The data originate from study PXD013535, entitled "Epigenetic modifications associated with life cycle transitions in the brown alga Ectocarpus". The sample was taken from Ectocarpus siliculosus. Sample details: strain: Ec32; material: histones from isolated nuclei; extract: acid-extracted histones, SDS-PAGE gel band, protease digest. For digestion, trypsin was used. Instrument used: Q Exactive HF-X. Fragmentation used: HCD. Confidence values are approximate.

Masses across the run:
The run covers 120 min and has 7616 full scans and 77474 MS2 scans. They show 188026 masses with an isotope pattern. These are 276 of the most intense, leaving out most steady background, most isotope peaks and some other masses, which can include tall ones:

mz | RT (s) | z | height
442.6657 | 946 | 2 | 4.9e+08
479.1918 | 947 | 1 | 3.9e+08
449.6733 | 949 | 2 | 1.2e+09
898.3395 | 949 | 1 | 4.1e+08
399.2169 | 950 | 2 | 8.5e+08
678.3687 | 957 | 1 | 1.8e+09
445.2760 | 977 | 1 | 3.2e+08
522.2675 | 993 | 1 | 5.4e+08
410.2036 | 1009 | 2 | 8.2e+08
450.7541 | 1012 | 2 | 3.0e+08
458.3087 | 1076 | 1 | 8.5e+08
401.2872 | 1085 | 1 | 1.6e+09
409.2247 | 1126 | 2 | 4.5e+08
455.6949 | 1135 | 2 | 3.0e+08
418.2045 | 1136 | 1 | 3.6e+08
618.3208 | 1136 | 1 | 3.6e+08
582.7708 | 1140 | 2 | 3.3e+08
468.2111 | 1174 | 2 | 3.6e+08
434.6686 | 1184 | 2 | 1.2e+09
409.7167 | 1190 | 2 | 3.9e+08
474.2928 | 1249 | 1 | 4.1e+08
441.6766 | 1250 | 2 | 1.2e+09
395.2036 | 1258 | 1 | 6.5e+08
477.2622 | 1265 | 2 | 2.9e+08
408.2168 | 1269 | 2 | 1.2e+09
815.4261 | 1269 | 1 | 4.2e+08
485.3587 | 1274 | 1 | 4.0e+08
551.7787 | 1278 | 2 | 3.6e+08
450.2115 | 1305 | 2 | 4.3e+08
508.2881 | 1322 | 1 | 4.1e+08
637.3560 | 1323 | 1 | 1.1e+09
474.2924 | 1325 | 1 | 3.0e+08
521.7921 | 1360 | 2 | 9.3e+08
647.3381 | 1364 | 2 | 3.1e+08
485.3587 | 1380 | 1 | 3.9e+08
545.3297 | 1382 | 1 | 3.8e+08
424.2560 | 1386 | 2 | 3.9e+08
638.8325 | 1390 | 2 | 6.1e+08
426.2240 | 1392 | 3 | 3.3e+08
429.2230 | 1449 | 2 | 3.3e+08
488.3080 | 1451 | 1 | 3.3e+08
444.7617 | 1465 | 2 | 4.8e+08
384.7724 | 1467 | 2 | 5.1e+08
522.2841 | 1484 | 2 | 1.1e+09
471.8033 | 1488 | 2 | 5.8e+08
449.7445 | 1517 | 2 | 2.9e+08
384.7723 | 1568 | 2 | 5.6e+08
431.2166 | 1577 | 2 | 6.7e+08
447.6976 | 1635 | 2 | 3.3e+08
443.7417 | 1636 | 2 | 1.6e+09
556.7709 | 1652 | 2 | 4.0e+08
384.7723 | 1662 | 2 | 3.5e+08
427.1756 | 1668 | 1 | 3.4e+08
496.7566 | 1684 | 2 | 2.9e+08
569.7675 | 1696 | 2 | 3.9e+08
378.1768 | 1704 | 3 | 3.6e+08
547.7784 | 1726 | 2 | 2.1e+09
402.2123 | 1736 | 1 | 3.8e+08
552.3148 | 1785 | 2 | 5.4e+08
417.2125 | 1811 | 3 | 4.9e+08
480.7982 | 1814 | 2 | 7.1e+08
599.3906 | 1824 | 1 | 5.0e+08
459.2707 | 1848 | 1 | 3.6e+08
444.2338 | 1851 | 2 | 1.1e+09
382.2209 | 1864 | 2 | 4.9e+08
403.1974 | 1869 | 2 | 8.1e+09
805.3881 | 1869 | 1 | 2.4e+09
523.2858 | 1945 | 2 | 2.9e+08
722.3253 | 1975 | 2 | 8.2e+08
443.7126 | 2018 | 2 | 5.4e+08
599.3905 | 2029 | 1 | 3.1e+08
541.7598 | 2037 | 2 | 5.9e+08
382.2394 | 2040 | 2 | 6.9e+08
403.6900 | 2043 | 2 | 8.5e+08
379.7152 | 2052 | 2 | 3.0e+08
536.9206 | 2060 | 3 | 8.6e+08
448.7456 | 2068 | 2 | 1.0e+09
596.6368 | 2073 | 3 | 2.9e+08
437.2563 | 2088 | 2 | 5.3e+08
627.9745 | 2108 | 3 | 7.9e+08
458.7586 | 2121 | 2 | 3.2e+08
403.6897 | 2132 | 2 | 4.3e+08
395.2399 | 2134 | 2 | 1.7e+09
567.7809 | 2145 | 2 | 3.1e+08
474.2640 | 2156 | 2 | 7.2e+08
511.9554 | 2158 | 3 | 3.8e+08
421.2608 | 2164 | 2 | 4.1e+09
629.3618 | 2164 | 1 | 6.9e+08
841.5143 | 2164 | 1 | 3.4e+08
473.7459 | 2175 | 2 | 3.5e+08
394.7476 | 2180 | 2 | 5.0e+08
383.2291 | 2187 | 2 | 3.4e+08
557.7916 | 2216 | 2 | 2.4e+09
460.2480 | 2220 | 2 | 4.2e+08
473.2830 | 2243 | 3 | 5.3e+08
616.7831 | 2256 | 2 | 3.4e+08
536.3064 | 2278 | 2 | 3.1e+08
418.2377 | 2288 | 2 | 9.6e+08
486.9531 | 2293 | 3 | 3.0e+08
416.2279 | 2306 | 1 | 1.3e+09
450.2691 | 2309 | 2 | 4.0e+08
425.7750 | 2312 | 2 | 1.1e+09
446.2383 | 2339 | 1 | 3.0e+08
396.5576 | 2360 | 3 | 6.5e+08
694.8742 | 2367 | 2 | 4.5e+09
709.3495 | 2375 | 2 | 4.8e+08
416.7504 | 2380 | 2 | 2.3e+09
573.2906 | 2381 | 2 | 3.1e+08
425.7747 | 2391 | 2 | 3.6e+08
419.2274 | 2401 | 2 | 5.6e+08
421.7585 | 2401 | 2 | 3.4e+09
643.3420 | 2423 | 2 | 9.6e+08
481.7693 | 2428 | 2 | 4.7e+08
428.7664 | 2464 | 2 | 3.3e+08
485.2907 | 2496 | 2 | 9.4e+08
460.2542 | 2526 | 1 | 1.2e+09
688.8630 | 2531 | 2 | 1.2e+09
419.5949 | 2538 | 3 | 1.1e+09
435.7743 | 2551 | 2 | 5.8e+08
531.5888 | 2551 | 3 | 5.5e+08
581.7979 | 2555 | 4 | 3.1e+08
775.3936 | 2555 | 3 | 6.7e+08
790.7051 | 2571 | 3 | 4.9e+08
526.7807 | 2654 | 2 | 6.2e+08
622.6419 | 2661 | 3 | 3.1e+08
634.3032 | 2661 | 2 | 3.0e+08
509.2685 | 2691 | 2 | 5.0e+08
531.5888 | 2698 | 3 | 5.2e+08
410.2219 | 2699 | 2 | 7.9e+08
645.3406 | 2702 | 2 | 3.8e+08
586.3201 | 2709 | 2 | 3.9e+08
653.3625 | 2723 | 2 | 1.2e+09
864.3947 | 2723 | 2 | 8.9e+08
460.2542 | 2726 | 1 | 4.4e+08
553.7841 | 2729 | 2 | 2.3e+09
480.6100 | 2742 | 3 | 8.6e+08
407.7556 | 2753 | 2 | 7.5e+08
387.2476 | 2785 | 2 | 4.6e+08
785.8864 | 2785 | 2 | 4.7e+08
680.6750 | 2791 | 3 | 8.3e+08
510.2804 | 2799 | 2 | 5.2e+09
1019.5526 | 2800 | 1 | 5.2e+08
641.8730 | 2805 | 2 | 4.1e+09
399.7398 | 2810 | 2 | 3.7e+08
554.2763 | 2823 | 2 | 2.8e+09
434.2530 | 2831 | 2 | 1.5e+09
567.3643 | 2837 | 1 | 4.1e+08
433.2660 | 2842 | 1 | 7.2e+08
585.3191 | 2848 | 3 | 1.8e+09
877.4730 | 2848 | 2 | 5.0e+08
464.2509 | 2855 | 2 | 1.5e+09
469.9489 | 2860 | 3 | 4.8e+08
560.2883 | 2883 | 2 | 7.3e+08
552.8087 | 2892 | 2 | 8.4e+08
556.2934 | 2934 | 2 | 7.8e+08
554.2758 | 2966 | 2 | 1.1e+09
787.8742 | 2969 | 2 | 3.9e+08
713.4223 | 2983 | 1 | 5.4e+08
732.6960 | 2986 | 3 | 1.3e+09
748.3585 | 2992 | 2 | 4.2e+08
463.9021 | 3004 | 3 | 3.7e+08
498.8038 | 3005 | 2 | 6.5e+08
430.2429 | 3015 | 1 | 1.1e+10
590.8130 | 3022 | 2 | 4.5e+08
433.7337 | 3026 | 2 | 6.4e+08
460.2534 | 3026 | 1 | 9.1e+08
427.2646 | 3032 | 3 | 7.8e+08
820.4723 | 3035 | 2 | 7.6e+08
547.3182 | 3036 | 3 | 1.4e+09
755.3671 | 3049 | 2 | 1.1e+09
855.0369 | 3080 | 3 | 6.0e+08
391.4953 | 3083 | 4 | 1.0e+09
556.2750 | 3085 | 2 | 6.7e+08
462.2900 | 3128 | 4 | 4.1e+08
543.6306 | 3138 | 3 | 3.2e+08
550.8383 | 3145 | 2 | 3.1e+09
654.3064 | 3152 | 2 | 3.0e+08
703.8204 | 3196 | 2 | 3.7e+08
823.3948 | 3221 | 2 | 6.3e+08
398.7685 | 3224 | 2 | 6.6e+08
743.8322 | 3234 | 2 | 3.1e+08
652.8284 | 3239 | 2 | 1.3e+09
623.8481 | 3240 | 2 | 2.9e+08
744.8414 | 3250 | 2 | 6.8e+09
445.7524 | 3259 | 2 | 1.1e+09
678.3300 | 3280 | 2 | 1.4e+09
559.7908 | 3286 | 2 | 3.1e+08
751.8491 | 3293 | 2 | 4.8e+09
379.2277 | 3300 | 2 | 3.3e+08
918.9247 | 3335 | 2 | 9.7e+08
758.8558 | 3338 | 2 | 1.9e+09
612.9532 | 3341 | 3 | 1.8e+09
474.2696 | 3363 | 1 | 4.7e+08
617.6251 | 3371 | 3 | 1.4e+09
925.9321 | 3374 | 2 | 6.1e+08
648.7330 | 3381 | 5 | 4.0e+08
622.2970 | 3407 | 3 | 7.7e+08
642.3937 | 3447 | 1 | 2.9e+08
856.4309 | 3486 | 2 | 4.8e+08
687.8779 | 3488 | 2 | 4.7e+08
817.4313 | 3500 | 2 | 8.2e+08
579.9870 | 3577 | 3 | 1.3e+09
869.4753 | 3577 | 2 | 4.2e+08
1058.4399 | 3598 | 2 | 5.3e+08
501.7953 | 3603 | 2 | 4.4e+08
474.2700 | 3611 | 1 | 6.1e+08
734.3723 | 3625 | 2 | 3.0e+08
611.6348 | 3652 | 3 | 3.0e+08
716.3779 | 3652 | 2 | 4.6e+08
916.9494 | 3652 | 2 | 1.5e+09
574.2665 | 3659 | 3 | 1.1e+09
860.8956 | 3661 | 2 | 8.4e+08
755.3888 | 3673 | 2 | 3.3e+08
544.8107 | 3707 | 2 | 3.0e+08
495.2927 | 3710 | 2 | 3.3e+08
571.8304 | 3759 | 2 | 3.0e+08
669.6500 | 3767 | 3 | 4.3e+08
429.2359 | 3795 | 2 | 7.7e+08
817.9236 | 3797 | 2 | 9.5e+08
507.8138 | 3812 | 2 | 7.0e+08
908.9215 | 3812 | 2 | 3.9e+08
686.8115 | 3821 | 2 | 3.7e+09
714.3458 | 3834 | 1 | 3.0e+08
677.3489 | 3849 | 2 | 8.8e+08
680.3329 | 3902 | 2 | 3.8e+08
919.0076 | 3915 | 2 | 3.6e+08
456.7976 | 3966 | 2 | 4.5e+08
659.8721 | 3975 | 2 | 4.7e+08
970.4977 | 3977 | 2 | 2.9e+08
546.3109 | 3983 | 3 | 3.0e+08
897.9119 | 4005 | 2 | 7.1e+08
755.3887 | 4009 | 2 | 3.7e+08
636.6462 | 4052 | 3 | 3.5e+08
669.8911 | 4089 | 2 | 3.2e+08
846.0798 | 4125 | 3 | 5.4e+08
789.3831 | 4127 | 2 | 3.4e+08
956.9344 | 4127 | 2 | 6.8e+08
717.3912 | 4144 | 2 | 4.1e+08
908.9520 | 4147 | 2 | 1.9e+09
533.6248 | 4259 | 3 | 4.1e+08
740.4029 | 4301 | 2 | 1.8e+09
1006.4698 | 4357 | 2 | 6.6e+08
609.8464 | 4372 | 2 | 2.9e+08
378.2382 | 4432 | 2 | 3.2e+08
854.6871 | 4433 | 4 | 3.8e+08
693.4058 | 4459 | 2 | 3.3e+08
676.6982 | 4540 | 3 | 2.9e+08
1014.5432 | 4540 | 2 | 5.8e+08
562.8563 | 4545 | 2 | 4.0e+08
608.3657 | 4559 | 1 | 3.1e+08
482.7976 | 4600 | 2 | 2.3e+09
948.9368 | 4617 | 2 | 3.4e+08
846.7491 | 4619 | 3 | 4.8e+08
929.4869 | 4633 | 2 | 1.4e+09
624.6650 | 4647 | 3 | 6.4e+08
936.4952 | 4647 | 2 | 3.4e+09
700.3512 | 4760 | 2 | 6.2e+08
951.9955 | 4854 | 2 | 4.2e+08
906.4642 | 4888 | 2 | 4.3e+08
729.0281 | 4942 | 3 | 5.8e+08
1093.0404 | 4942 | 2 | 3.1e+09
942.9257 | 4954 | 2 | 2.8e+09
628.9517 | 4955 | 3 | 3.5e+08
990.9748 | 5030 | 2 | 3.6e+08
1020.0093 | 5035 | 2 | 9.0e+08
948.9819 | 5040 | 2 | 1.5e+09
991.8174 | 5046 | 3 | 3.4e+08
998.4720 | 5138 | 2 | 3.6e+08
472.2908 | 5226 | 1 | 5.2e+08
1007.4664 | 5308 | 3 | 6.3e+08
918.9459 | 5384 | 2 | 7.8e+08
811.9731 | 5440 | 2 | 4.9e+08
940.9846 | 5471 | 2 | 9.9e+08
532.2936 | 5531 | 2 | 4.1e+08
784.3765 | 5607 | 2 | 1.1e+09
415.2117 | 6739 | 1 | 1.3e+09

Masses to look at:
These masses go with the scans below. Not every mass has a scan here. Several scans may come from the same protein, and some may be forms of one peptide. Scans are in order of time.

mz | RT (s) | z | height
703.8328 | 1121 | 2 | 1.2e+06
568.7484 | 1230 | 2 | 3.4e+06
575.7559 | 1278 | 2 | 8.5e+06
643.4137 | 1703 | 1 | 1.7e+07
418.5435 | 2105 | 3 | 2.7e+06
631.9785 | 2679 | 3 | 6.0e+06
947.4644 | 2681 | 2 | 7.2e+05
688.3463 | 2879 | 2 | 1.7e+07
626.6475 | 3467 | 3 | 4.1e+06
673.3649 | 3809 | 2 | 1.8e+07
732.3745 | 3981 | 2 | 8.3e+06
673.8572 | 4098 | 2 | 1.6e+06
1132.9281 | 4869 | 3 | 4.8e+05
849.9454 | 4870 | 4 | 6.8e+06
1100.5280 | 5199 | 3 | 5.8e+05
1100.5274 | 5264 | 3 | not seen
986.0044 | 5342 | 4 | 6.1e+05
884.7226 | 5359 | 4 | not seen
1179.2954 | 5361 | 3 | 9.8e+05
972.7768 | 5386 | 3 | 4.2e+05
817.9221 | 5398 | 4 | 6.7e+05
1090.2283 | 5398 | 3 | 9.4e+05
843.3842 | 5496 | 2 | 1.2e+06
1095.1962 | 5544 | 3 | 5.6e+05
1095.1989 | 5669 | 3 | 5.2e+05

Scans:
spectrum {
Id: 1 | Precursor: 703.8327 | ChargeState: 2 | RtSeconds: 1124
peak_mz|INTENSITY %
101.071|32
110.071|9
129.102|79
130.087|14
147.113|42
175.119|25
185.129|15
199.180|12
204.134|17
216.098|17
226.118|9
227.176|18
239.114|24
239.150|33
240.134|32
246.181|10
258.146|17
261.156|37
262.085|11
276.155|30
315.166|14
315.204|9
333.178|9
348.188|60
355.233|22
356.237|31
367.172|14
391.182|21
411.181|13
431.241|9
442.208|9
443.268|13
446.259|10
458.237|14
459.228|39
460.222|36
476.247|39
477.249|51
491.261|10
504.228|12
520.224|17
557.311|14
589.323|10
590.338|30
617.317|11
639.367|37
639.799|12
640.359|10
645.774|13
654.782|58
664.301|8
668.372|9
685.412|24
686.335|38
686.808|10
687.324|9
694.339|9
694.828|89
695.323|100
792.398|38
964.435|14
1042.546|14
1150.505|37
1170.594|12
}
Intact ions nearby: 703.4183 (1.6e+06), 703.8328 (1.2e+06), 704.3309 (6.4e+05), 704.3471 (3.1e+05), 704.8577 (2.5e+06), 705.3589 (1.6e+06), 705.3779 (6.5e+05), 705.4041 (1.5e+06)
Fragment ions:
ion	m/z
y1	147.11
y2	246.18
y4	477.25
y8	964.44
y10	1150.51
y11++	639.80
y1-H2O	129.10
y1-NH3	130.09
y4-NH3	460.22
b2-H2O	239.15
b2-NH3	240.13
a1	101.07
p-H2O++	694.83
p-NH3++	695.32
internal-KGE	315.17
Best candidate: QKGETNEE(me)C(cam)AVK
Conf.: possible
Alternatives: QKGETNE(me)EC(cam)AVK, possible

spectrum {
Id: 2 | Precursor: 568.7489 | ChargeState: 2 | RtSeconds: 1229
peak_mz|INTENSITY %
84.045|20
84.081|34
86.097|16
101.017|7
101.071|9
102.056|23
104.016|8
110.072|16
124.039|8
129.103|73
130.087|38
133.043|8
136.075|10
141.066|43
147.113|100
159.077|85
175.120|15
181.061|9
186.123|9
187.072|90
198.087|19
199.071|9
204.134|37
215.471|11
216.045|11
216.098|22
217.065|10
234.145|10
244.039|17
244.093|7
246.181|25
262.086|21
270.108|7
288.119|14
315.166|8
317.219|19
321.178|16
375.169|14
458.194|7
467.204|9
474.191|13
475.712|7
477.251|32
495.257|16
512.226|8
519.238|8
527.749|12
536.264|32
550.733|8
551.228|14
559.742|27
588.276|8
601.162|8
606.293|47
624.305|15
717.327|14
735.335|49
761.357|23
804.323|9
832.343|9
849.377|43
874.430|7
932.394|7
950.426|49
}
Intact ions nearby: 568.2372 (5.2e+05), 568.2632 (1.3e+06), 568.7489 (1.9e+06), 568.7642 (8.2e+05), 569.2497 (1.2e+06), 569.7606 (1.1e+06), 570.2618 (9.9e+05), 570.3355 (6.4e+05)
Fragment ions:
ion	m/z
y1	147.11
y2	246.18
y3	317.22
y4	477.25
y5	606.29
y6	735.34
y7	849.38
y8	950.43
y8++	475.71
b2	187.07
b3	288.12
y1-H2O	129.10
y1-NH3	130.09
y5-H2O	588.28
y6-H2O	717.33
y8-NH3++	467.20
b3-H2O	270.11
a2	159.08
p-H2O++	559.74
internal-TN-H2O	198.09
internal-TN	216.10
internal-NE	244.09
imm E-H2O	84.05
imm K-NH3	84.08
imm E	102.06
imm C(cam)	133.04
Best candidate: GETNEEC(cam)AVK
Conf.: confident
Alternatives: n/a
Probable second peptide in the scan: M(ox)NLHEYQGK (2+), giving y2 204.13, b2 262.09, b3 375.17, y4 495.26, b4 512.23, y6 761.36, b7 932.39

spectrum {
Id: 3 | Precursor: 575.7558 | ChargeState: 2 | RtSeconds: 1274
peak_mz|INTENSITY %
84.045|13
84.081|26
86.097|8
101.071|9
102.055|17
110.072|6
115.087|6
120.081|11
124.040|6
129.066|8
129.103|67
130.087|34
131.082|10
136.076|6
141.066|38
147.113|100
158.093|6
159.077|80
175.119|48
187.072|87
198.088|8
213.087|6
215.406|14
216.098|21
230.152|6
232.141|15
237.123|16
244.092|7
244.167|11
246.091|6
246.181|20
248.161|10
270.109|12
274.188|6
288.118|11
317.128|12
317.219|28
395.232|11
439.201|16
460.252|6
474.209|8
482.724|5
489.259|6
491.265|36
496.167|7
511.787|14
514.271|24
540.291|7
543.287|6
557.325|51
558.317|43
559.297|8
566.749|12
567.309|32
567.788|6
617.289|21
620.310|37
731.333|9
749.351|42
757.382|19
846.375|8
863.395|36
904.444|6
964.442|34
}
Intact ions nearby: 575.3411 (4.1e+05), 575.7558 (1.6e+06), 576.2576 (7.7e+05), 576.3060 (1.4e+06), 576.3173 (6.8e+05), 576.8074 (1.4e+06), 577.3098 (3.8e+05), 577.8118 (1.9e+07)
Compared with scan 2, the neutral mass is about 14.01 Da heavier. Recurring here: that scan's b2, b3, y1, y2 and y3. Moved by the same mass: that scan's y4 to 491.27, y5 to 620.31, y6 to 749.35, y7 to 863.40, y8 to 964.44.
Fragment ions:
ion	m/z
y1	147.11
y2	246.18
y3	317.22
y4	491.27
y5	620.31
y6	749.35
y7	863.40
y8	964.44
y8++	482.72
b2	187.07
b3	288.12
y1-H2O	129.10
y1-NH3	130.09
y7-NH3	846.38
y8-NH3++	474.21
b3-H2O	270.11
a2	159.08
p-H2O++	566.75
internal-TN-H2O	198.09
internal-TN	216.10
internal-NE	244.09
internal-C(pam)A	246.09
imm E-H2O	84.05
imm K-NH3	84.08
imm E	102.06
Best candidate: GETNEEC(pam)AVK
Conf.: probable
Alternatives: n/a

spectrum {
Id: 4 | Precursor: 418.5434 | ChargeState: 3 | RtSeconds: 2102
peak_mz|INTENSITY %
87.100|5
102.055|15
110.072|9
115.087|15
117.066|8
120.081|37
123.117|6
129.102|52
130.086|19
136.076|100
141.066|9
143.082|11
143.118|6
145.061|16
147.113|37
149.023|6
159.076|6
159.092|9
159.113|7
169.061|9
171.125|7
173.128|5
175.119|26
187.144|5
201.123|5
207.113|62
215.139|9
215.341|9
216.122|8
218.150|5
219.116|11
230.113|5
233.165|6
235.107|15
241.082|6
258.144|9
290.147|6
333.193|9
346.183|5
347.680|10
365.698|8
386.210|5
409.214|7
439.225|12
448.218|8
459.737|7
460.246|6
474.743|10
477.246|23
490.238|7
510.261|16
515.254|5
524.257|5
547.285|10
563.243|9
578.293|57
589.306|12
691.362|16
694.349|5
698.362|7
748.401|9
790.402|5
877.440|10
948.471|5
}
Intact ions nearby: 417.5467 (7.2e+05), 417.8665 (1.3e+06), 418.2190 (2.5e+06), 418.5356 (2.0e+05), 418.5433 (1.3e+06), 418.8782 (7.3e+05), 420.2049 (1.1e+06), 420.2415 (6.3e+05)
Fragment ions:
ion	m/z
y1	147.11
y3	448.22
y4	563.24
y6	790.40
y7	877.44
y7++	439.23
y8	948.47
y8++	474.74
y9++	510.26
b2	235.11
y1-H2O	129.10
y1-NH3	130.09
a2	207.11
internal-AAS	230.11
imm Y	136.08
imm W	159.09
Best candidate: AYAASVKDWDK
Conf.: confident
Alternatives: n/a
Probable second peptide in the scan: SGLTGSWK (2+), giving b2 145.06, b3 258.14, y2 333.19, y4 477.25, y5 578.29, y7 748.40

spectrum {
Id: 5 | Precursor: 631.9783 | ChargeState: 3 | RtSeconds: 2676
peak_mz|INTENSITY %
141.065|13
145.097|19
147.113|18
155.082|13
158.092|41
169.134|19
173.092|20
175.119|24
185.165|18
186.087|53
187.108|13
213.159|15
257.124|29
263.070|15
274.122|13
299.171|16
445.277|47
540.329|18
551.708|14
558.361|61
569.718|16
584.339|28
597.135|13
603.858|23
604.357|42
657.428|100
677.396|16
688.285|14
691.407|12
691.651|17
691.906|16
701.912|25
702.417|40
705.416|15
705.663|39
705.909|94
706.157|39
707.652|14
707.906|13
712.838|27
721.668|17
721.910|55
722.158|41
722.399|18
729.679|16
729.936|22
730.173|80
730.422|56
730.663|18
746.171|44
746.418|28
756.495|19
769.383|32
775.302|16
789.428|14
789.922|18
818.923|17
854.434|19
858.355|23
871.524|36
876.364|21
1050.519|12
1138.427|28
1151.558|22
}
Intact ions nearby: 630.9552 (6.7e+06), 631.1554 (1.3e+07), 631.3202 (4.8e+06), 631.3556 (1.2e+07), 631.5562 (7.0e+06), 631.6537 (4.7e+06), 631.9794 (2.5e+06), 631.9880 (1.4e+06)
Fragment ions:
ion	m/z
y1	147.11
y4	445.28
y5	558.36
y6	657.43
y7	756.50
y8	871.52
b6	688.29
b8	876.36
b10	1138.43
b10++	569.72
b8-H2O	858.36
internal-IGQ	299.17
Best candidate: EERESGSTM(ox)DVVIGQLK
Conf.: confident
Alternatives: n/a

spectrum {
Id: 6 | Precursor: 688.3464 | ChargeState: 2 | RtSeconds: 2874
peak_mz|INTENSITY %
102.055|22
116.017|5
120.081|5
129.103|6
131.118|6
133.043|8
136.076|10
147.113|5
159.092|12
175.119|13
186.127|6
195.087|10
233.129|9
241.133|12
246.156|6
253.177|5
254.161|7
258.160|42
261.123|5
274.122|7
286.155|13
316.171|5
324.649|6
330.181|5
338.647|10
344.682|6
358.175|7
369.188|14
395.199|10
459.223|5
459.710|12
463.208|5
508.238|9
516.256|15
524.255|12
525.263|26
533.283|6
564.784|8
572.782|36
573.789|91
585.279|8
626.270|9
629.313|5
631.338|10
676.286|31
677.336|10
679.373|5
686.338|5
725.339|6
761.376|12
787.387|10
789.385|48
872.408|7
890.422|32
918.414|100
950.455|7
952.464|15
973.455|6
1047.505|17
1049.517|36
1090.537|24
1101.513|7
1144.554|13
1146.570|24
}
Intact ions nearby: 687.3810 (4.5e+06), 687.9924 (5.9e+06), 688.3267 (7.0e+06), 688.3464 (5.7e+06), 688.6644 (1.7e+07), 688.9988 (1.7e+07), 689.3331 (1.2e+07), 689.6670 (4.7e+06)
Fragment ions:
ion	m/z
y1	147.11
y7	677.34
y11	1090.54
b2	286.16
y1-H2O	129.10
a2	258.16
imm E	102.06
imm W	159.09
Best candidate: WVAENVSASVADK
Conf.: probable
Alternatives: n/a

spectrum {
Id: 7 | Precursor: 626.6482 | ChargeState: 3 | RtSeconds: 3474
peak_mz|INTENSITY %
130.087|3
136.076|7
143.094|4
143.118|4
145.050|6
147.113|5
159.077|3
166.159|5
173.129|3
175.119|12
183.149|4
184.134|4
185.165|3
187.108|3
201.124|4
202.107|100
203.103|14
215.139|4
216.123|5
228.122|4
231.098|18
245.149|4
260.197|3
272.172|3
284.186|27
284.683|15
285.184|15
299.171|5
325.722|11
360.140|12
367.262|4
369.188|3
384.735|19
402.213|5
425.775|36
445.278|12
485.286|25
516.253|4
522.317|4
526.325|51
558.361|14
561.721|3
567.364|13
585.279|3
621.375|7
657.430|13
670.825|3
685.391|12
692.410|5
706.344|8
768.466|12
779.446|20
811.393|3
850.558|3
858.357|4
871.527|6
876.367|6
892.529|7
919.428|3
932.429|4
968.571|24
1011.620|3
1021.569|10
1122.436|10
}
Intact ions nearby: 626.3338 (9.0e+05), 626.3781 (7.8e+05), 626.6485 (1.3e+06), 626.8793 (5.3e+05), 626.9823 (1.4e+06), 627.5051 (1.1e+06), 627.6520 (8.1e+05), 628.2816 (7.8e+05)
Relative to scan 5, the neutral mass is about 15.99 Da lighter. Recurring here: scan 5's b8, y1, y4, y5, y6 and y8. Moved by the same mass, divided by the ion's charge: that scan's b10 to 1122.44, b10++ to 561.72.
Fragment ions:
ion	m/z
y1	147.11
y2	260.20
y4	445.28
y5	558.36
y6	657.43
y8	871.53
b8	876.37
b10	1122.44
b10++	561.72
y1-NH3	130.09
b8-H2O	858.36
a2	231.10
Best candidate: EERESGSTMDVVIGQLK
Conf.: probable
Alternatives: n/a

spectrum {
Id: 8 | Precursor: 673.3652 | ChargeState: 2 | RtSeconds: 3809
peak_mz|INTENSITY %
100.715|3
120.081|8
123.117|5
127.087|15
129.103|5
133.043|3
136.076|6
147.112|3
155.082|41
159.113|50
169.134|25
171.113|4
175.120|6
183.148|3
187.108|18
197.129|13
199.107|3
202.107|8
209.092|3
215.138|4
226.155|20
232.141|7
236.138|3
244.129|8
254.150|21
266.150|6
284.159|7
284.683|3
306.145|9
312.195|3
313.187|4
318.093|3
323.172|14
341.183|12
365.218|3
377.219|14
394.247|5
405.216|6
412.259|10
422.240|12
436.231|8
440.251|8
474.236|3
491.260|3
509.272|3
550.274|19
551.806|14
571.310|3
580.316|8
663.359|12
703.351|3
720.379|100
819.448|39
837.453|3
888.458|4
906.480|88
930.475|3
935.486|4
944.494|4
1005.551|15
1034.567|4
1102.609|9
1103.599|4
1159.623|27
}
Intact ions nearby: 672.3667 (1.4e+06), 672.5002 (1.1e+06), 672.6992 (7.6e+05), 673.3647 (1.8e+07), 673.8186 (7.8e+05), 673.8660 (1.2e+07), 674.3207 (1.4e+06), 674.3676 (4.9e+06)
Fragment ions:
ion	m/z
y1	175.12
y2	232.14
y4	436.23
y5	550.27
y6	663.36
y7	720.38
y8	819.45
y9	906.48
y10	1005.55
y11	1102.61
y11++	551.81
y12	1159.62
y12++	580.32
b2	187.11
b3	244.13
b4	341.18
b5	440.25
y7-NH3	703.35
y12-H2O++	571.31
b4-H2O	323.17
b5-H2O	422.24
b6-H2O	509.27
a2	159.11
a4	313.19
a5	412.26
internal-GP-CO	127.09
internal-GP	155.08
internal-PV-CO	169.13
internal-GI	171.11
internal-PV	197.13
internal-VGP	254.15
internal-PVS-H2O	266.15
internal-PVS	284.16
imm F	120.08
Best candidate: SVGPVSVGINGFGR
Conf.: confident
Alternatives: n/a

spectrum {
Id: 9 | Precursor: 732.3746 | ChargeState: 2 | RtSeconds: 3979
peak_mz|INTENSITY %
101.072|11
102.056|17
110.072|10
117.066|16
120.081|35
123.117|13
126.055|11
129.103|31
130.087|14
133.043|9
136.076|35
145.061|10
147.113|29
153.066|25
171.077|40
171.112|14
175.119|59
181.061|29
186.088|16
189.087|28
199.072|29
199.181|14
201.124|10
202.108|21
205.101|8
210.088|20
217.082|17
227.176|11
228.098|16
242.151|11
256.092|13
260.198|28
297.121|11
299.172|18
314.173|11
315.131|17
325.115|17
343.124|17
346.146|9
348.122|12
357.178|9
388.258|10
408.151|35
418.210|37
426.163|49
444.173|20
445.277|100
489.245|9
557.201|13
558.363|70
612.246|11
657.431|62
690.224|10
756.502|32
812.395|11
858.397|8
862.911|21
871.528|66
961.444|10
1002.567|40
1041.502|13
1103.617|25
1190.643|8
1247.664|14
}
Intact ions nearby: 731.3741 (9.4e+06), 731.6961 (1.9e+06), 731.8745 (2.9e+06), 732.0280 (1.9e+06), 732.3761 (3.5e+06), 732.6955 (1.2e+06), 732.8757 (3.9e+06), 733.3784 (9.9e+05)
Compared with scan 7, the neutral mass is about 414.19 Da lighter. Shared peaks include that scan's y1, y2, y4, y5, y6 and y8.
Fragment ions:
ion	m/z
y1	147.11
y2	260.20
y3	388.26
y4	445.28
y5	558.36
y6	657.43
y7	756.50
y8	871.53
y9	1002.57
y10	1103.62
y11	1190.64
y12	1247.66
b2	217.08
y1-H2O	129.10
y1-NH3	130.09
b2-H2O	199.07
b3-H2O	256.09
b4-H2O	343.12
b5-H2O	444.17
a1	102.06
a2	189.09
internal-SG-CO	117.07
internal-SG	145.06
internal-IG	171.11
internal-GQ	186.09
internal-QL	242.15
internal-IGQ	299.17
internal-DVV	314.17
internal-MDV	346.15
internal-TMD	348.12
imm Q	101.07
Best candidate: ESGSTMDVVIGQLK
Conf.: confident
Alternatives: n/a

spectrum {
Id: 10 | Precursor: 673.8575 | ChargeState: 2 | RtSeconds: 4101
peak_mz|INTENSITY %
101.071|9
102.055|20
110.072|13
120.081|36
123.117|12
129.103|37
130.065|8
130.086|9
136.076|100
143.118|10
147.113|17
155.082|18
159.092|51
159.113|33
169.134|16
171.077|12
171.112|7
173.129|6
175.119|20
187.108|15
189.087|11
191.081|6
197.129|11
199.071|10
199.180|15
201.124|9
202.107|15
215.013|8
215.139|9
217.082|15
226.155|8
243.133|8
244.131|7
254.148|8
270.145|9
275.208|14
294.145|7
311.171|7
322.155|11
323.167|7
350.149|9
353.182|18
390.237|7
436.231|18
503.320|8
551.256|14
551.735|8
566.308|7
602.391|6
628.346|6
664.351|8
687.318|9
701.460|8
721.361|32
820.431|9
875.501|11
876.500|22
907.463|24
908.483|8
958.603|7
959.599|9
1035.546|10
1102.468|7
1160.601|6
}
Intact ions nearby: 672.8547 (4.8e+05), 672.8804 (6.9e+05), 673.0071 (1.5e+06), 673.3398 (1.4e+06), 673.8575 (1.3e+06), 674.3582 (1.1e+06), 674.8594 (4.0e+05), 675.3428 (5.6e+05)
Relative to scan 8, this peptide measures about 0.98 Da heavier. The peaks in common include that scan's b2, b3, y1 and y4. Moved by the same mass: scan 8's y5 to 551.26, y6 to 664.35, y7 to 721.36, y8 to 820.43, y9 to 907.46.
Fragment ions:
ion	m/z
y1	175.12
y4	436.23
y5	551.26
y6	664.35
y7	721.36
y8	820.43
y9	907.46
y12	1160.60
b2	187.11
b3	244.13
b4-H2O	323.17
a2	159.11
internal-VGP	254.15
imm F	120.08
Best candidate: SVGPVSVGIN(deam)GFGR
Conf.: confident
Alternatives: n/a

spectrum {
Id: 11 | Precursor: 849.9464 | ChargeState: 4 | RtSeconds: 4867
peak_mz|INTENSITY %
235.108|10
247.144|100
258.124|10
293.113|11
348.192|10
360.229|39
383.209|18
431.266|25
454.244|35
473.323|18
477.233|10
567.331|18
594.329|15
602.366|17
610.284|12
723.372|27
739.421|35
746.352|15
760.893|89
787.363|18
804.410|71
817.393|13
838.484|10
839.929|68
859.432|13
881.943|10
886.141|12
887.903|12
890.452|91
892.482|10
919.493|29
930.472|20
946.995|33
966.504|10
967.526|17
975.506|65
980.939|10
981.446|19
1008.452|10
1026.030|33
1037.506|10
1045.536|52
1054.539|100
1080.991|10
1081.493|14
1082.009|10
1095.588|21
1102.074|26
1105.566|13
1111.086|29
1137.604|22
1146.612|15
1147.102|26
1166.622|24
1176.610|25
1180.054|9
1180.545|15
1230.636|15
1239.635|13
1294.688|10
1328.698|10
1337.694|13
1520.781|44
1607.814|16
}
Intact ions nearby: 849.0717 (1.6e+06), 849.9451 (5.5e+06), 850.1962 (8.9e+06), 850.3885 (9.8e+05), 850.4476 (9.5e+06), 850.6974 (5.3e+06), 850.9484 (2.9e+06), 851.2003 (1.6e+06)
Fragment ions:
ion	m/z
y4	473.32
y5	602.37
y6	739.42
y7	838.48
y8	967.53
y9	1095.59
y10	1166.62
y11	1294.69
y13	1520.78
y13++	760.89
y14	1607.81
y14++	804.41
y15++	839.93
y16++	890.45
y17++	947.00
y18++	975.51
y19++	1026.03
y20++	1054.54
y21++	1111.09
y23++	1239.64
y25++	1337.69
b2	247.14
b3	360.23
b4	431.27
b5	594.33
b6	723.37
b8	919.49
b9	1105.57
b10	1176.61
y16-NH3++	881.94
y18-H2O++	966.50
y20-H2O++	1045.54
y21-H2O++	1102.07
y22-H2O++	1137.60
y23-H2O++	1230.64
b12-H2O	1328.70
internal-AY	235.11
internal-WA	258.12
internal-YE	293.11
internal-IAY	348.19
internal-PVW	383.21
internal-PVWA	454.24
internal-IAYE	477.23
internal-PVWAI	567.33
Best candidate: FVIAYEPVWAIGTGLTASPEQAQEVHEGLRK
Conf.: confident
Alternatives: n/a

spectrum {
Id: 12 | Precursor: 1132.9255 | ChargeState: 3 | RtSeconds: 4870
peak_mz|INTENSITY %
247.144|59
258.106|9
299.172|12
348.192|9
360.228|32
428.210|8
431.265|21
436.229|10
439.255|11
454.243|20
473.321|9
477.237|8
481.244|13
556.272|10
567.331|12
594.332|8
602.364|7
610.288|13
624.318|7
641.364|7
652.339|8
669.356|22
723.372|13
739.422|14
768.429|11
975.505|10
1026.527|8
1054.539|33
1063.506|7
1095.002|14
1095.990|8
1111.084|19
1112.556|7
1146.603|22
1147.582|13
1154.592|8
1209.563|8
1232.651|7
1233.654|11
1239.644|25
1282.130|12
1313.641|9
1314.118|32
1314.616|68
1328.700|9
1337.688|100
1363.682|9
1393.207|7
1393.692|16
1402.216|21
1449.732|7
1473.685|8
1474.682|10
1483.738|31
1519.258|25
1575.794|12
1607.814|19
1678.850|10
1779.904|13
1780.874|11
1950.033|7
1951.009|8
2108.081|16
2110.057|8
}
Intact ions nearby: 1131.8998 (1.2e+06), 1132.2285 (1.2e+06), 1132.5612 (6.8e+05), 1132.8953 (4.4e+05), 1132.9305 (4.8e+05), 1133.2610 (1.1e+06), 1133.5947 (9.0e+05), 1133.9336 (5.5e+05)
Same neutral mass as scan 11, at another charge and at about the same time. Shared peaks include scan 11's y5, y6, y14, y18++, y20++, y21++, y23++ and y25++.
Fragment ions:
ion	m/z
y4	473.32
y5	602.36
y6	739.42
y14	1607.81
y15	1678.85
y16	1779.90
y18	1950.03
y18++	975.51
y20	2108.08
y20++	1054.54
y21++	1111.08
y22++	1146.60
y23++	1239.64
y25++	1337.69
y26++	1402.22
y27++	1483.74
y28++	1519.26
y29++	1575.79
b2	247.14
b3	360.23
b4	431.27
b5	594.33
b6	723.37
y26-H2O++	1393.21
y26-NH3++	1393.69
b12-H2O	1328.70
internal-EQ	258.11
internal-IAY	348.19
internal-PVWA	454.24
internal-IAYE	477.24
internal-PVWAI	567.33
Best candidate: FVIAYEPVWAIGTGLTASPEQAQEVHEGLRK
Conf.: confident
Alternatives: n/a
Probable second peptide in the scan: AVQEAGLVPIVEPEILMDGDHNM(ox)ATTAAVQEK (3+), giving b3 299.17, b6 556.27, b7 669.36, b8 768.43

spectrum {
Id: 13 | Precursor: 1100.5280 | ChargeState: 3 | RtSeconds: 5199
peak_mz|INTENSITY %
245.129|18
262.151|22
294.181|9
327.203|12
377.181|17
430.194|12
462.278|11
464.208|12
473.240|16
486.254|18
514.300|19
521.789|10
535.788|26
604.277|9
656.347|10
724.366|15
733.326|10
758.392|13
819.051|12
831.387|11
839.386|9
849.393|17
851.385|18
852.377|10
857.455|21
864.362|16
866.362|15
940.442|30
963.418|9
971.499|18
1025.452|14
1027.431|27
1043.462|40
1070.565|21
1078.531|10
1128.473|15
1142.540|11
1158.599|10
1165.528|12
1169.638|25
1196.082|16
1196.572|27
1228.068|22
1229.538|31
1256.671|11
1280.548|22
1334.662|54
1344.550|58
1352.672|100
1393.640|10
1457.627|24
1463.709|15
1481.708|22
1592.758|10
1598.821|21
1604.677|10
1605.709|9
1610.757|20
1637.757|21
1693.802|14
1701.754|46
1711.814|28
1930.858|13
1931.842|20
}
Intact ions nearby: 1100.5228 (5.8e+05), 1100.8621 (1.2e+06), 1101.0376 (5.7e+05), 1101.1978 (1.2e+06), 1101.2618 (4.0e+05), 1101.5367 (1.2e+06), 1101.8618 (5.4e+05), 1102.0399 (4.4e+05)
Fragment ions:
ion	m/z
y2	294.18
y4	604.28
y5	733.33
y6	864.36
y7	1027.43
y8	1128.47
y9	1229.54
y10	1344.55
y11	1457.63
y13	1701.75
y13++	851.39
y23++	1393.64
b5	514.30
b7	758.39
b8	857.46
b9	971.50
b9++	486.25
b10	1070.57
b10++	535.79
b11	1169.64
b12	1256.67
b15	1598.82
y9-CH4SO	1165.53
y10-CH4SO	1280.55
y13-CH4SO	1637.76
internal-SIND	430.19
internal-DPFI	473.24
internal-PM(ox)VNVV	656.35
Best candidate: ASLKNPM(ox)VNVVSINDPFIDTTYMEYM(ox)FK
Conf.: confident
Alternatives: n/a

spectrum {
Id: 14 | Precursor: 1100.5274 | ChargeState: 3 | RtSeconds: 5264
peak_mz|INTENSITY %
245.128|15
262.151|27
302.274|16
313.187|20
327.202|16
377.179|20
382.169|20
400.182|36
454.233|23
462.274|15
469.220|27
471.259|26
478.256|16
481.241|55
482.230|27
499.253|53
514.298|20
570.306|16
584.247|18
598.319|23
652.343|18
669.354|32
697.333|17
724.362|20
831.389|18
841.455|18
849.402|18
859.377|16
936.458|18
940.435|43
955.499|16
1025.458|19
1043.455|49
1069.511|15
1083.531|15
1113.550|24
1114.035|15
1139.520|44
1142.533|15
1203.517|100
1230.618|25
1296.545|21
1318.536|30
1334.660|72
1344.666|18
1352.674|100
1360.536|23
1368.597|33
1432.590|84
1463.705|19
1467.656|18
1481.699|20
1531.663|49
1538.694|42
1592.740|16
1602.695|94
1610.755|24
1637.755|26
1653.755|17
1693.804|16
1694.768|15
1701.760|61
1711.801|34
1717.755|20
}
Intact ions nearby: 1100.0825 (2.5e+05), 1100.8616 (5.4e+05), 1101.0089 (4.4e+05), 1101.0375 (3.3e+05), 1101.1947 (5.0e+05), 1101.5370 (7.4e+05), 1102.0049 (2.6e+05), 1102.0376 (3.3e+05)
Fragment ions:
ion	m/z
y10	1360.54
y13	1717.76
y13++	859.38
b5	514.30
b8	841.46
b9	955.50
b9++	478.26
y10-CH4SO	1296.55
y12-H2O	1602.70
y13-CH4SO	1653.76
Best candidate: ASLKNPMVNVVSINDPFIDTTYM(ox)EYM(ox)FK
Conf.: possible
Alternatives: n/a

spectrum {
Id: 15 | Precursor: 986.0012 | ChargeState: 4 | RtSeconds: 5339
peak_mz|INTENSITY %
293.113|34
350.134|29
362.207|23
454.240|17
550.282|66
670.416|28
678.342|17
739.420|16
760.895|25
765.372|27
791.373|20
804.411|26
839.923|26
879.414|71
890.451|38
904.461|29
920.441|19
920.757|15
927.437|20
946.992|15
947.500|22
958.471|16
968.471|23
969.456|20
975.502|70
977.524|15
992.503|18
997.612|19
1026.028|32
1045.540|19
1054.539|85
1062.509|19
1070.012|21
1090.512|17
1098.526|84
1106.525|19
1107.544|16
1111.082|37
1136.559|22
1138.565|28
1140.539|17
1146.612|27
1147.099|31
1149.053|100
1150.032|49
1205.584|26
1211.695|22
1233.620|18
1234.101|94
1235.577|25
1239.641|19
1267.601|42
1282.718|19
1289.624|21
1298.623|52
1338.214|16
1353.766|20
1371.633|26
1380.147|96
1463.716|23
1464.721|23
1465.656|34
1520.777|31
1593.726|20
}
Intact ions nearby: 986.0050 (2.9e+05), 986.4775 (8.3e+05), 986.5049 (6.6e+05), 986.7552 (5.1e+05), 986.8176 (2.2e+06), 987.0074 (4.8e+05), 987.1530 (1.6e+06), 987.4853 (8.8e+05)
Against scan 11, the neutral mass is about 544.22 Da heavier. Shared peaks include that scan's y14++, y15++, y16++, y17++, y19++, y20++, y21++ and y23++. Shifted by that mass: that scan's b2 to 791.37 (b6 here), b3 to 904.46 (b7 here), b4 to 975.50 (b8 here), b5 to 1138.57 (b9 here), b6 to 1267.60 (b10 here).
Fragment ions:
ion	m/z
y6	739.42
y13	1520.78
y13++	760.90
y14++	804.41
y15++	839.92
y16++	890.45
y17++	946.99
y19++	1026.03
y20++	1054.54
y21++	1111.08
y22++	1146.61
y23++	1239.64
b6	791.37
b7	904.46
b8	975.50
b9	1138.57
b10	1267.60
b12	1463.72
y20-H2O++	1045.54
b8-NH3	958.47
a8	947.50
b12 13C	1464.72
Best candidate: DWDKFVIAYEPVWAIGTGLTASPEQAQEVHEGLRK
Conf.: probable
Alternatives: n/a
Probable second peptide in the scan: VVYEGLTGGLDFLKDDENINSQPFMR (3+), giving b3 362.21, y4 550.28, y5 678.34, y6 765.37, y7 879.41, y8 992.50, y10 1235.58, y13 1593.73

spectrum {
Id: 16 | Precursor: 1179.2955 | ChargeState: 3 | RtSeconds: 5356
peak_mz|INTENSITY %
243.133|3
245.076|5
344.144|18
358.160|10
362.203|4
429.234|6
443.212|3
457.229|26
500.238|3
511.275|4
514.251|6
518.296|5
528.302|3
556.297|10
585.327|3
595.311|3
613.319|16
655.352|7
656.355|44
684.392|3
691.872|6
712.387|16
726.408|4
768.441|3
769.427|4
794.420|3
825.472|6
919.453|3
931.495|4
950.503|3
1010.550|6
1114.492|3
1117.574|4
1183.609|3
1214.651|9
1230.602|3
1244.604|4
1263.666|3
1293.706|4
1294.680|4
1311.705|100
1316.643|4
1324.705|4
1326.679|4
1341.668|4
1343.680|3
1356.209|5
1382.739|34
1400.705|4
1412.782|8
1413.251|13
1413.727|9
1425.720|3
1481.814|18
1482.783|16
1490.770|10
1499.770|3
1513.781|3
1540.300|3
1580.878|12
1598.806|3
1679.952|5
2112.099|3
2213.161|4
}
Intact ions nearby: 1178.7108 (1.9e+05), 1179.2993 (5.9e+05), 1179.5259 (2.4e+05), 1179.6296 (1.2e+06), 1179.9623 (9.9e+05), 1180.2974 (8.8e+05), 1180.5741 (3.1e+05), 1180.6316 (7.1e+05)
Fragment ions:
ion	m/z
y3	362.20
y5	518.30
y6	655.35
y7	768.44
y8	931.50
y11	1214.65
y12	1311.71
y12++	656.36
y13	1382.74
y13++	691.87
y14	1481.81
y15	1580.88
y16	1679.95
y24++	1263.67
y26++	1356.21
y29++	1490.77
b3	344.14
b4	457.23
b5	556.30
b6	613.32
b7	712.39
b8	825.47
b10	1010.55
b13	1324.71
y12-H2O	1293.71
y12-NH3	1294.68
b6-H2O	595.31
a4	429.23
a5	528.30
a6	585.33
a7	684.39
internal-EL	243.13
internal-DE	245.08
internal-DEL	358.16
Best candidate: VDELVGVLNASNITSNTEVVVAPPSVYLHGVSQK
Conf.: confident
Alternatives: n/a

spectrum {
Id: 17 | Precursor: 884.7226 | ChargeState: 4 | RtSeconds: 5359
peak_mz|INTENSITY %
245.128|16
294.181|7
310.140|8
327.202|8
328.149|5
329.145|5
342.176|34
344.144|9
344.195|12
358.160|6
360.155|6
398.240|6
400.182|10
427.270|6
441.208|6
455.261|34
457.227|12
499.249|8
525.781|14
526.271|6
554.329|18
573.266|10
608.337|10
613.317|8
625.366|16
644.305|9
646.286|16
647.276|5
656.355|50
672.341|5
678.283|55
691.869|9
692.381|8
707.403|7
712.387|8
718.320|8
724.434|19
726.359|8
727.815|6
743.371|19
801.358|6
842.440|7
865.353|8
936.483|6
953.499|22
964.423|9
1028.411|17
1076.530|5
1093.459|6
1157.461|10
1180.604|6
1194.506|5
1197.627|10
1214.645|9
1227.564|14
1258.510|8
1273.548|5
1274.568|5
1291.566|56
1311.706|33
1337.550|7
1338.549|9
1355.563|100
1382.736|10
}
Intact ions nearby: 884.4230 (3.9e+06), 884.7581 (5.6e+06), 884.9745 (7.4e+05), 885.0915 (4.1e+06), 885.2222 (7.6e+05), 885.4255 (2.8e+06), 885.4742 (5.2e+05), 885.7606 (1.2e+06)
Same neutral mass as scan 16, at another charge and at about the same time. Recurring here: scan 16's b4, b6, b7, y11, y12, y12++, y13 and y13++.
Fragment ions:
ion	m/z
y9+++	344.20
y11	1214.65
y12	1311.71
y12++	656.36
y13	1382.74
y13++	691.87
b3	344.14
b4	457.23
b6	613.32
b7	712.39
y11-NH3	1197.63
Best candidate: VDELVGVLNASNITSNTEVVVAPPSVYLHGVSQK
Conf.: possible
Alternatives: n/a
Probable second peptide in the scan: NINIVAVNDPFVPTEYM(ox)NYM(ox)FK (3+), giving y2 294.18, b3 342.18, b4 455.26, b5 554.33, b6 625.37, y5 718.32, b7 724.43, y6 865.35, b9 953.50, y7 1028.41, y8 1157.46, y9 1258.51, y10 1355.56

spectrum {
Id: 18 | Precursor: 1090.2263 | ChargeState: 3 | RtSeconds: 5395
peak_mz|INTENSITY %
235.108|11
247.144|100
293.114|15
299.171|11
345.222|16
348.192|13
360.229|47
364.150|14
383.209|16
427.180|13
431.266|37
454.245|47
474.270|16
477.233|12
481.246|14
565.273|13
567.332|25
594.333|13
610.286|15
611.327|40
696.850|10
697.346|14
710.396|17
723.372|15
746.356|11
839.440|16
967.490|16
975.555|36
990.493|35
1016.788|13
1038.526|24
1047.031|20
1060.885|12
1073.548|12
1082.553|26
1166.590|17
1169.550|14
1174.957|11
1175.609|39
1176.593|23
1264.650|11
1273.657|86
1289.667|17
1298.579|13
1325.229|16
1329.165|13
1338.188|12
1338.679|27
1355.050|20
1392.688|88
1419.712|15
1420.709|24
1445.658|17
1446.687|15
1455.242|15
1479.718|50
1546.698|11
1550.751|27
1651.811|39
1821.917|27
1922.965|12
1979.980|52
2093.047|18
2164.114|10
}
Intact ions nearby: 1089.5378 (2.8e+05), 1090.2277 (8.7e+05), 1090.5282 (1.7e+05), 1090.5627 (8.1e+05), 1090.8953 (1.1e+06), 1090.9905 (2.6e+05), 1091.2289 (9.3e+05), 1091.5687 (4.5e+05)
Compared with scan 12, this peptide measures about 128.10 Da lighter. Shared peaks include scan 12's b2, b3, b4, b5 and b6. Moved by the same mass: that scan's y4 to 345.22 (y3 here), y5 to 474.27 (y4 here), y6 to 611.33 (y5 here), y14 to 1479.72 (y13 here), y15 to 1550.75 (y14 here).
Fragment ions:
ion	m/z
y3	345.22
y4	474.27
y5	611.33
y6	710.40
y7	839.44
y8	967.49
y9	1038.53
y10	1166.59
y12	1392.69
y12++	696.85
y13	1479.72
y14	1550.75
y15	1651.81
y17	1821.92
y18	1922.97
y19	1979.98
y19++	990.49
y20	2093.05
y20++	1047.03
y21	2164.11
y21++	1082.55
y22++	1175.61
y24++	1273.66
y25++	1338.19
y26++	1419.71
y27++	1455.24
b2	247.14
b3	360.23
b4	431.27
b5	594.33
b6	723.37
b10	1176.59
y21-H2O++	1073.55
y24-H2O++	1264.65
y25-H2O++	1329.17
y27-NH3++	1446.69
internal-AY	235.11
internal-YE	293.11
internal-IAY	348.19
internal-AYE	364.15
internal-PVW	383.21
internal-PVWA	454.25
internal-IAYE	477.23
internal-PVWAI	567.33
y12++ 13C	697.35
y25++ 13C	1338.68
Best candidate: FVIAYEPVWAIGTGLTASPEQAQEVHEGLR
Conf.: confident
Alternatives: n/a

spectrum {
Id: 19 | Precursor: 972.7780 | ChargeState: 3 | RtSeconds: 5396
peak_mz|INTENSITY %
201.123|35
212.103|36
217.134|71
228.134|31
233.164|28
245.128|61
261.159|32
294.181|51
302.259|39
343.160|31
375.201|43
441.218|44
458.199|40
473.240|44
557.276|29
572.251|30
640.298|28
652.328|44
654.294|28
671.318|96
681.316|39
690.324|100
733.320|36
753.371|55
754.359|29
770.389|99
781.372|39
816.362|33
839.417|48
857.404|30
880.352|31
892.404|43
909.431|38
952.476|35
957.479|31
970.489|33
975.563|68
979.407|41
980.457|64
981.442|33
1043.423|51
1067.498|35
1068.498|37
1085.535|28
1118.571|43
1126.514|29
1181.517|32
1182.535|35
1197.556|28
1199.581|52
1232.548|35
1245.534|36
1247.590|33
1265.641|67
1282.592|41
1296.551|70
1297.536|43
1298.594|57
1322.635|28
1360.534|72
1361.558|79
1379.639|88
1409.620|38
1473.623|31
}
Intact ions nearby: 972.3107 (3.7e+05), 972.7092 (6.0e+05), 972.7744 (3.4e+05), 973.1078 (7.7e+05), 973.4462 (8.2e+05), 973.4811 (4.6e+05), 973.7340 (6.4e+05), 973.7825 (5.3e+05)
Fragment ions:
ion	m/z
y2	294.18
y6	880.35
y7	1043.42
y9	1245.53
y10	1360.53
y11	1473.62
b2	212.10
b4	458.20
b5	572.25
b6	671.32
b7	770.39
b8	857.40
b9	970.49
b11	1199.58
b6-NH3	654.29
b7-NH3	753.37
b8-H2O	839.42
b9-H2O	952.48
b10-NH3	1067.50
b11-NH3	1182.54
internal-IND	343.16
internal-DPFI	473.24
internal-PM(ox)VNV	557.28
b10-NH3 13C	1068.50
Best candidate: NPM(ox)VNVVSINDPFIDTTYM(diox)EYMFK
Conf.: possible
Alternatives: NPM(ox)VNVVSINDPFIDTTYMEYM(diox)FK, unlikely

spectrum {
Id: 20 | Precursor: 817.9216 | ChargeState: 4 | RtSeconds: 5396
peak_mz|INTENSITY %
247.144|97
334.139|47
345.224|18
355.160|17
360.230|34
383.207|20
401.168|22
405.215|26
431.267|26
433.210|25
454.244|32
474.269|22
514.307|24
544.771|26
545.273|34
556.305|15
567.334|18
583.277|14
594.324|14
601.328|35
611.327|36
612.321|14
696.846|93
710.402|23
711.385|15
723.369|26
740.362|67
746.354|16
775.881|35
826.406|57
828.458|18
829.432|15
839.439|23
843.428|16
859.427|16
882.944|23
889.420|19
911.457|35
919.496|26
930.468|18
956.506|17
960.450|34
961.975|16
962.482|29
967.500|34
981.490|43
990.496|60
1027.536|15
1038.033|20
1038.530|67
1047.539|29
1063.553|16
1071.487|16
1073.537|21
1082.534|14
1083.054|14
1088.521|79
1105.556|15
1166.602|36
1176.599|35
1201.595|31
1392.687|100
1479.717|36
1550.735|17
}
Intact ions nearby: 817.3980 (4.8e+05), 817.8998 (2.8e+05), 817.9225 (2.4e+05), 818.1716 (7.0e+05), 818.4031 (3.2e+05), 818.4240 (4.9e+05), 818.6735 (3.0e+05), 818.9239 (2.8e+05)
Same neutral mass as scan 18, in a different charge state and at about the same time. Recurring here: scan 18's y9, y10, y12, y12++, y13, y14, y19++ and y21++.
Fragment ions:
ion	m/z
y3	345.22
y4	474.27
y5	611.33
y6	710.40
y7	839.44
y8	967.50
y9	1038.53
y10	1166.60
y12	1392.69
y12++	696.85
y13	1479.72
y13++	740.36
y14	1550.74
y14++	775.88
y15++	826.41
y16++	882.94
y17++	911.46
y18++	961.98
y19++	990.50
y21++	1082.53
b2	247.14
b3	360.23
b4	431.27
b5	594.32
b6	723.37
b8	919.50
b9	1105.56
b10	1176.60
y19-H2O++	981.49
y20-H2O++	1038.03
y21-H2O++	1073.54
internal-PEQ	355.16
internal-PVW	383.21
internal-PVWA	454.24
y18++ 13C	962.48
Best candidate: FVIAYEPVWAIGTGLTASPEQAQEVHEGLR
Conf.: confident
Alternatives: n/a

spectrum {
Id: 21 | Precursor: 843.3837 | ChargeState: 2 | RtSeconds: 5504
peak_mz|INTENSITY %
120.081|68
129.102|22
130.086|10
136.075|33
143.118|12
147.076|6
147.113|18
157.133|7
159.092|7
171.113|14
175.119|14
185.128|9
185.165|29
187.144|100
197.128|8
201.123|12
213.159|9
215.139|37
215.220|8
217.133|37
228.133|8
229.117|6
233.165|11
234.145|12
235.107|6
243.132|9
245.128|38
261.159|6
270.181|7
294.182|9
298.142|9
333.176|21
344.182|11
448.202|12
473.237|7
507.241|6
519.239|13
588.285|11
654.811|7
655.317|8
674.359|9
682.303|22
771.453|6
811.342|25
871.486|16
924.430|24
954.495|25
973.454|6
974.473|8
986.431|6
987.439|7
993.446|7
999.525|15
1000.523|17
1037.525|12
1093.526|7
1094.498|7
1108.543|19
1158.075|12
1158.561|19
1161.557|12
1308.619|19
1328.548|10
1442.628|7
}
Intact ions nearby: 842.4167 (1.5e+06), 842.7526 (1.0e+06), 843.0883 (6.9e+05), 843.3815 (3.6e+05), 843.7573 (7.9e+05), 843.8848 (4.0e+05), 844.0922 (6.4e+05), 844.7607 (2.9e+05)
Fragment ions:
ion	m/z
y1	147.11
y2	294.18
y4	588.29
y10	1328.55
b2	245.13
b4	473.24
y1-H2O	129.10
y1-NH3	130.09
a2	217.13
imm F	120.08
imm Y	136.08
Best candidate: PFIDTTYMEYMFK
Conf.: probable
Alternatives: n/a

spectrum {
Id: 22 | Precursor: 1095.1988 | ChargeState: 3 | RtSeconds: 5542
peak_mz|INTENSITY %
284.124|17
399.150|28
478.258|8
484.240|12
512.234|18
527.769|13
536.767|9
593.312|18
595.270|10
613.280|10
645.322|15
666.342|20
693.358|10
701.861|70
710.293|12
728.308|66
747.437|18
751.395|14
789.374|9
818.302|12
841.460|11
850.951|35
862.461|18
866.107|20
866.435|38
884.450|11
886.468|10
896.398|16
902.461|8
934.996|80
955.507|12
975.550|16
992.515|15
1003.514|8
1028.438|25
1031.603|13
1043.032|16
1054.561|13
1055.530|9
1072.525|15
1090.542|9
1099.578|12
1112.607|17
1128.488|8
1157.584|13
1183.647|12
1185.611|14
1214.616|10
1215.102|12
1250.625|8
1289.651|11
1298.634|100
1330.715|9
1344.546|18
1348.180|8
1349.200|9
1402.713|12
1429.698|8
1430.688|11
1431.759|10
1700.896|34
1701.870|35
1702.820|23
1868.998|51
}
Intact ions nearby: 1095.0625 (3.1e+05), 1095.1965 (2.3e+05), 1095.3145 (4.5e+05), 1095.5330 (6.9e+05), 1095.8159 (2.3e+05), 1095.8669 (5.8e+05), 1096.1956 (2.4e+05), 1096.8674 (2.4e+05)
Fragment ions:
ion	m/z
y8	1128.49
y10	1344.55
b8	841.46
b9	955.51
b9++	478.26
b10	1054.56
Best candidate: ASLKNPMVNVVSINDPFIDTTYM(ox)EYMFK
Conf.: unlikely
Alternatives: ASLKNPMVNVVSINDPFIDTTYMEYM(ox)FK, unlikely

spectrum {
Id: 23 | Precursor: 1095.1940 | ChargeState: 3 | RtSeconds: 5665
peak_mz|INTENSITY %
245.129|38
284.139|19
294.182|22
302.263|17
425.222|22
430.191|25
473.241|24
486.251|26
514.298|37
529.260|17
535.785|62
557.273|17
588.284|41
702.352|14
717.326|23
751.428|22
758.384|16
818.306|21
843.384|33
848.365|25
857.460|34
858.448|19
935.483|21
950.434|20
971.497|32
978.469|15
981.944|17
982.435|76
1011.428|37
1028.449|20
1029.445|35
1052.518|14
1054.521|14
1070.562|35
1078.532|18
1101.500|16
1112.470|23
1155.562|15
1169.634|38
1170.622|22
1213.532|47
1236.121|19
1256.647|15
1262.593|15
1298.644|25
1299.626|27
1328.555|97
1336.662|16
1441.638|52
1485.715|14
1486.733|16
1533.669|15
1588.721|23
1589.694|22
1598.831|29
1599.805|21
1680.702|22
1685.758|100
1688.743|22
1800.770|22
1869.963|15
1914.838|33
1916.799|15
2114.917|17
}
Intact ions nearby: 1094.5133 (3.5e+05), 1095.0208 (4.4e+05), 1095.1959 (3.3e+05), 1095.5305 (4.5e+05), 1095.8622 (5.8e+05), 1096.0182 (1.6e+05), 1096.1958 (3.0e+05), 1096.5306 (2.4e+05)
Relative to scan 13, this peptide measures about 16.00 Da lighter. Shared peaks include that scan's b9, b9++, b10, b10++, b11, b12, b15 and y2. Shifted by that mass: scan 13's y4 to 588.28, y5 to 717.33, y6 to 848.37, y7 to 1011.43, y8 to 1112.47.
Fragment ions:
ion	m/z
y2	294.18
y3	425.22
y4	588.28
y5	717.33
y6	848.37
y7	1011.43
y8	1112.47
y9	1213.53
y10	1328.56
y11	1441.64
y12	1588.72
y13	1685.76
y13++	843.38
y14	1800.77
y15	1914.84
y17	2114.92
b5	514.30
b7	758.38
b8	857.46
b9	971.50
b9++	486.25
b10	1070.56
b10++	535.79
b11	1169.63
b12	1256.65
b15	1598.83
internal-PF	245.13
internal-SIND	430.19
internal-DPFI	473.24
internal-PM(ox)VNV	557.27
Best candidate: ASLKNPM(ox)VNVVSINDPFIDTTYMEYMFK
Conf.: confident
Alternatives: n/a

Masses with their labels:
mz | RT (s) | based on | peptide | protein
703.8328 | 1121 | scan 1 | QKGETNEE(me)C(cam)AVK (site uncertain) | TPI/GAP
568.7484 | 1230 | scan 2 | GETNEEC(cam)AVK | TPI/GAP
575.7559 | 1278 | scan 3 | GETNEEC(pam)AVK | TPI/GAP
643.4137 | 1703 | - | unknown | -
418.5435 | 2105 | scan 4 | AYAASVKDWDK | TPI/GAP
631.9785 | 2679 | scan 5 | EERESGSTM(ox)DVVIGQLK | TPI/GAP
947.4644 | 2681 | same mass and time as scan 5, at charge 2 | EERESGSTM(ox)DVVIGQLK | TPI/GAP
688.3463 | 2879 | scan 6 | WVAENVSASVADK | TPI/GAP
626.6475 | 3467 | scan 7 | EERESGSTMDVVIGQLK | TPI/GAP
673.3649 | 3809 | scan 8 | SVGPVSVGINGFGR | TPI/GAP
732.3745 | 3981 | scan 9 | ESGSTMDVVIGQLK | TPI/GAP
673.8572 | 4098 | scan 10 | SVGPVSVGIN(deam)GFGR | TPI/GAP
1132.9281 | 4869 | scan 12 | FVIAYEPVWAIGTGLTASPEQAQEVHEGLRK | TPI/GAP
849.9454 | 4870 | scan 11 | FVIAYEPVWAIGTGLTASPEQAQEVHEGLRK | TPI/GAP
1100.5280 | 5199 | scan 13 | ASLKNPM(ox)VNVVSINDPFIDTTYMEYM(ox)FK | TPI/GAP
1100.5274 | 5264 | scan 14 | ASLKNPMVNVVSINDPFIDTTYM(ox)EYM(ox)FK (uncertain) | TPI/GAP, if the peptide is right
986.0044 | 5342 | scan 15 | DWDKFVIAYEPVWAIGTGLTASPEQAQEVHEGLRK | TPI/GAP
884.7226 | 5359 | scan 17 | VDELVGVLNASNITSNTEVVVAPPSVYLHGVSQK (uncertain) | TPI/GAP, if the peptide is right
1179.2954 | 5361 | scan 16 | VDELVGVLNASNITSNTEVVVAPPSVYLHGVSQK | TPI/GAP
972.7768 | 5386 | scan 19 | NPM(ox)VNVVSINDPFIDTTYM(diox)EYMFK (site uncertain) | TPI/GAP
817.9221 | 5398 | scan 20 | FVIAYEPVWAIGTGLTASPEQAQEVHEGLR | TPI/GAP
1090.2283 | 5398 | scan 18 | FVIAYEPVWAIGTGLTASPEQAQEVHEGLR | TPI/GAP
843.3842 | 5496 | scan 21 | PFIDTTYMEYMFK | TPI/GAP
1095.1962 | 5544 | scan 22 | ASLKNPMVNVVSINDPFIDTTYM(ox)EYMFK (only a guess) | TPI/GAP, if the peptide is right
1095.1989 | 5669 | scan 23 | ASLKNPM(ox)VNVVSINDPFIDTTYMEYMFK | TPI/GAP

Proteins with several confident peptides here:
- Scans 1, 2, 3, 4, 5, 6, 7, 8, 9, 10, 11, 12, 13, 15, 16, 18, 19, 20, 21 and 23: 14 peptides of glyceraldehyde-3-phosphate dehydrogenase (phosphorylating) (TPI/GAP, D7FP79). These scans cover residues 21-54, 100-111, 131-202, 251-264 and 272-299 of its 587 residues. Scans 14, 17 and 22 may belong here too.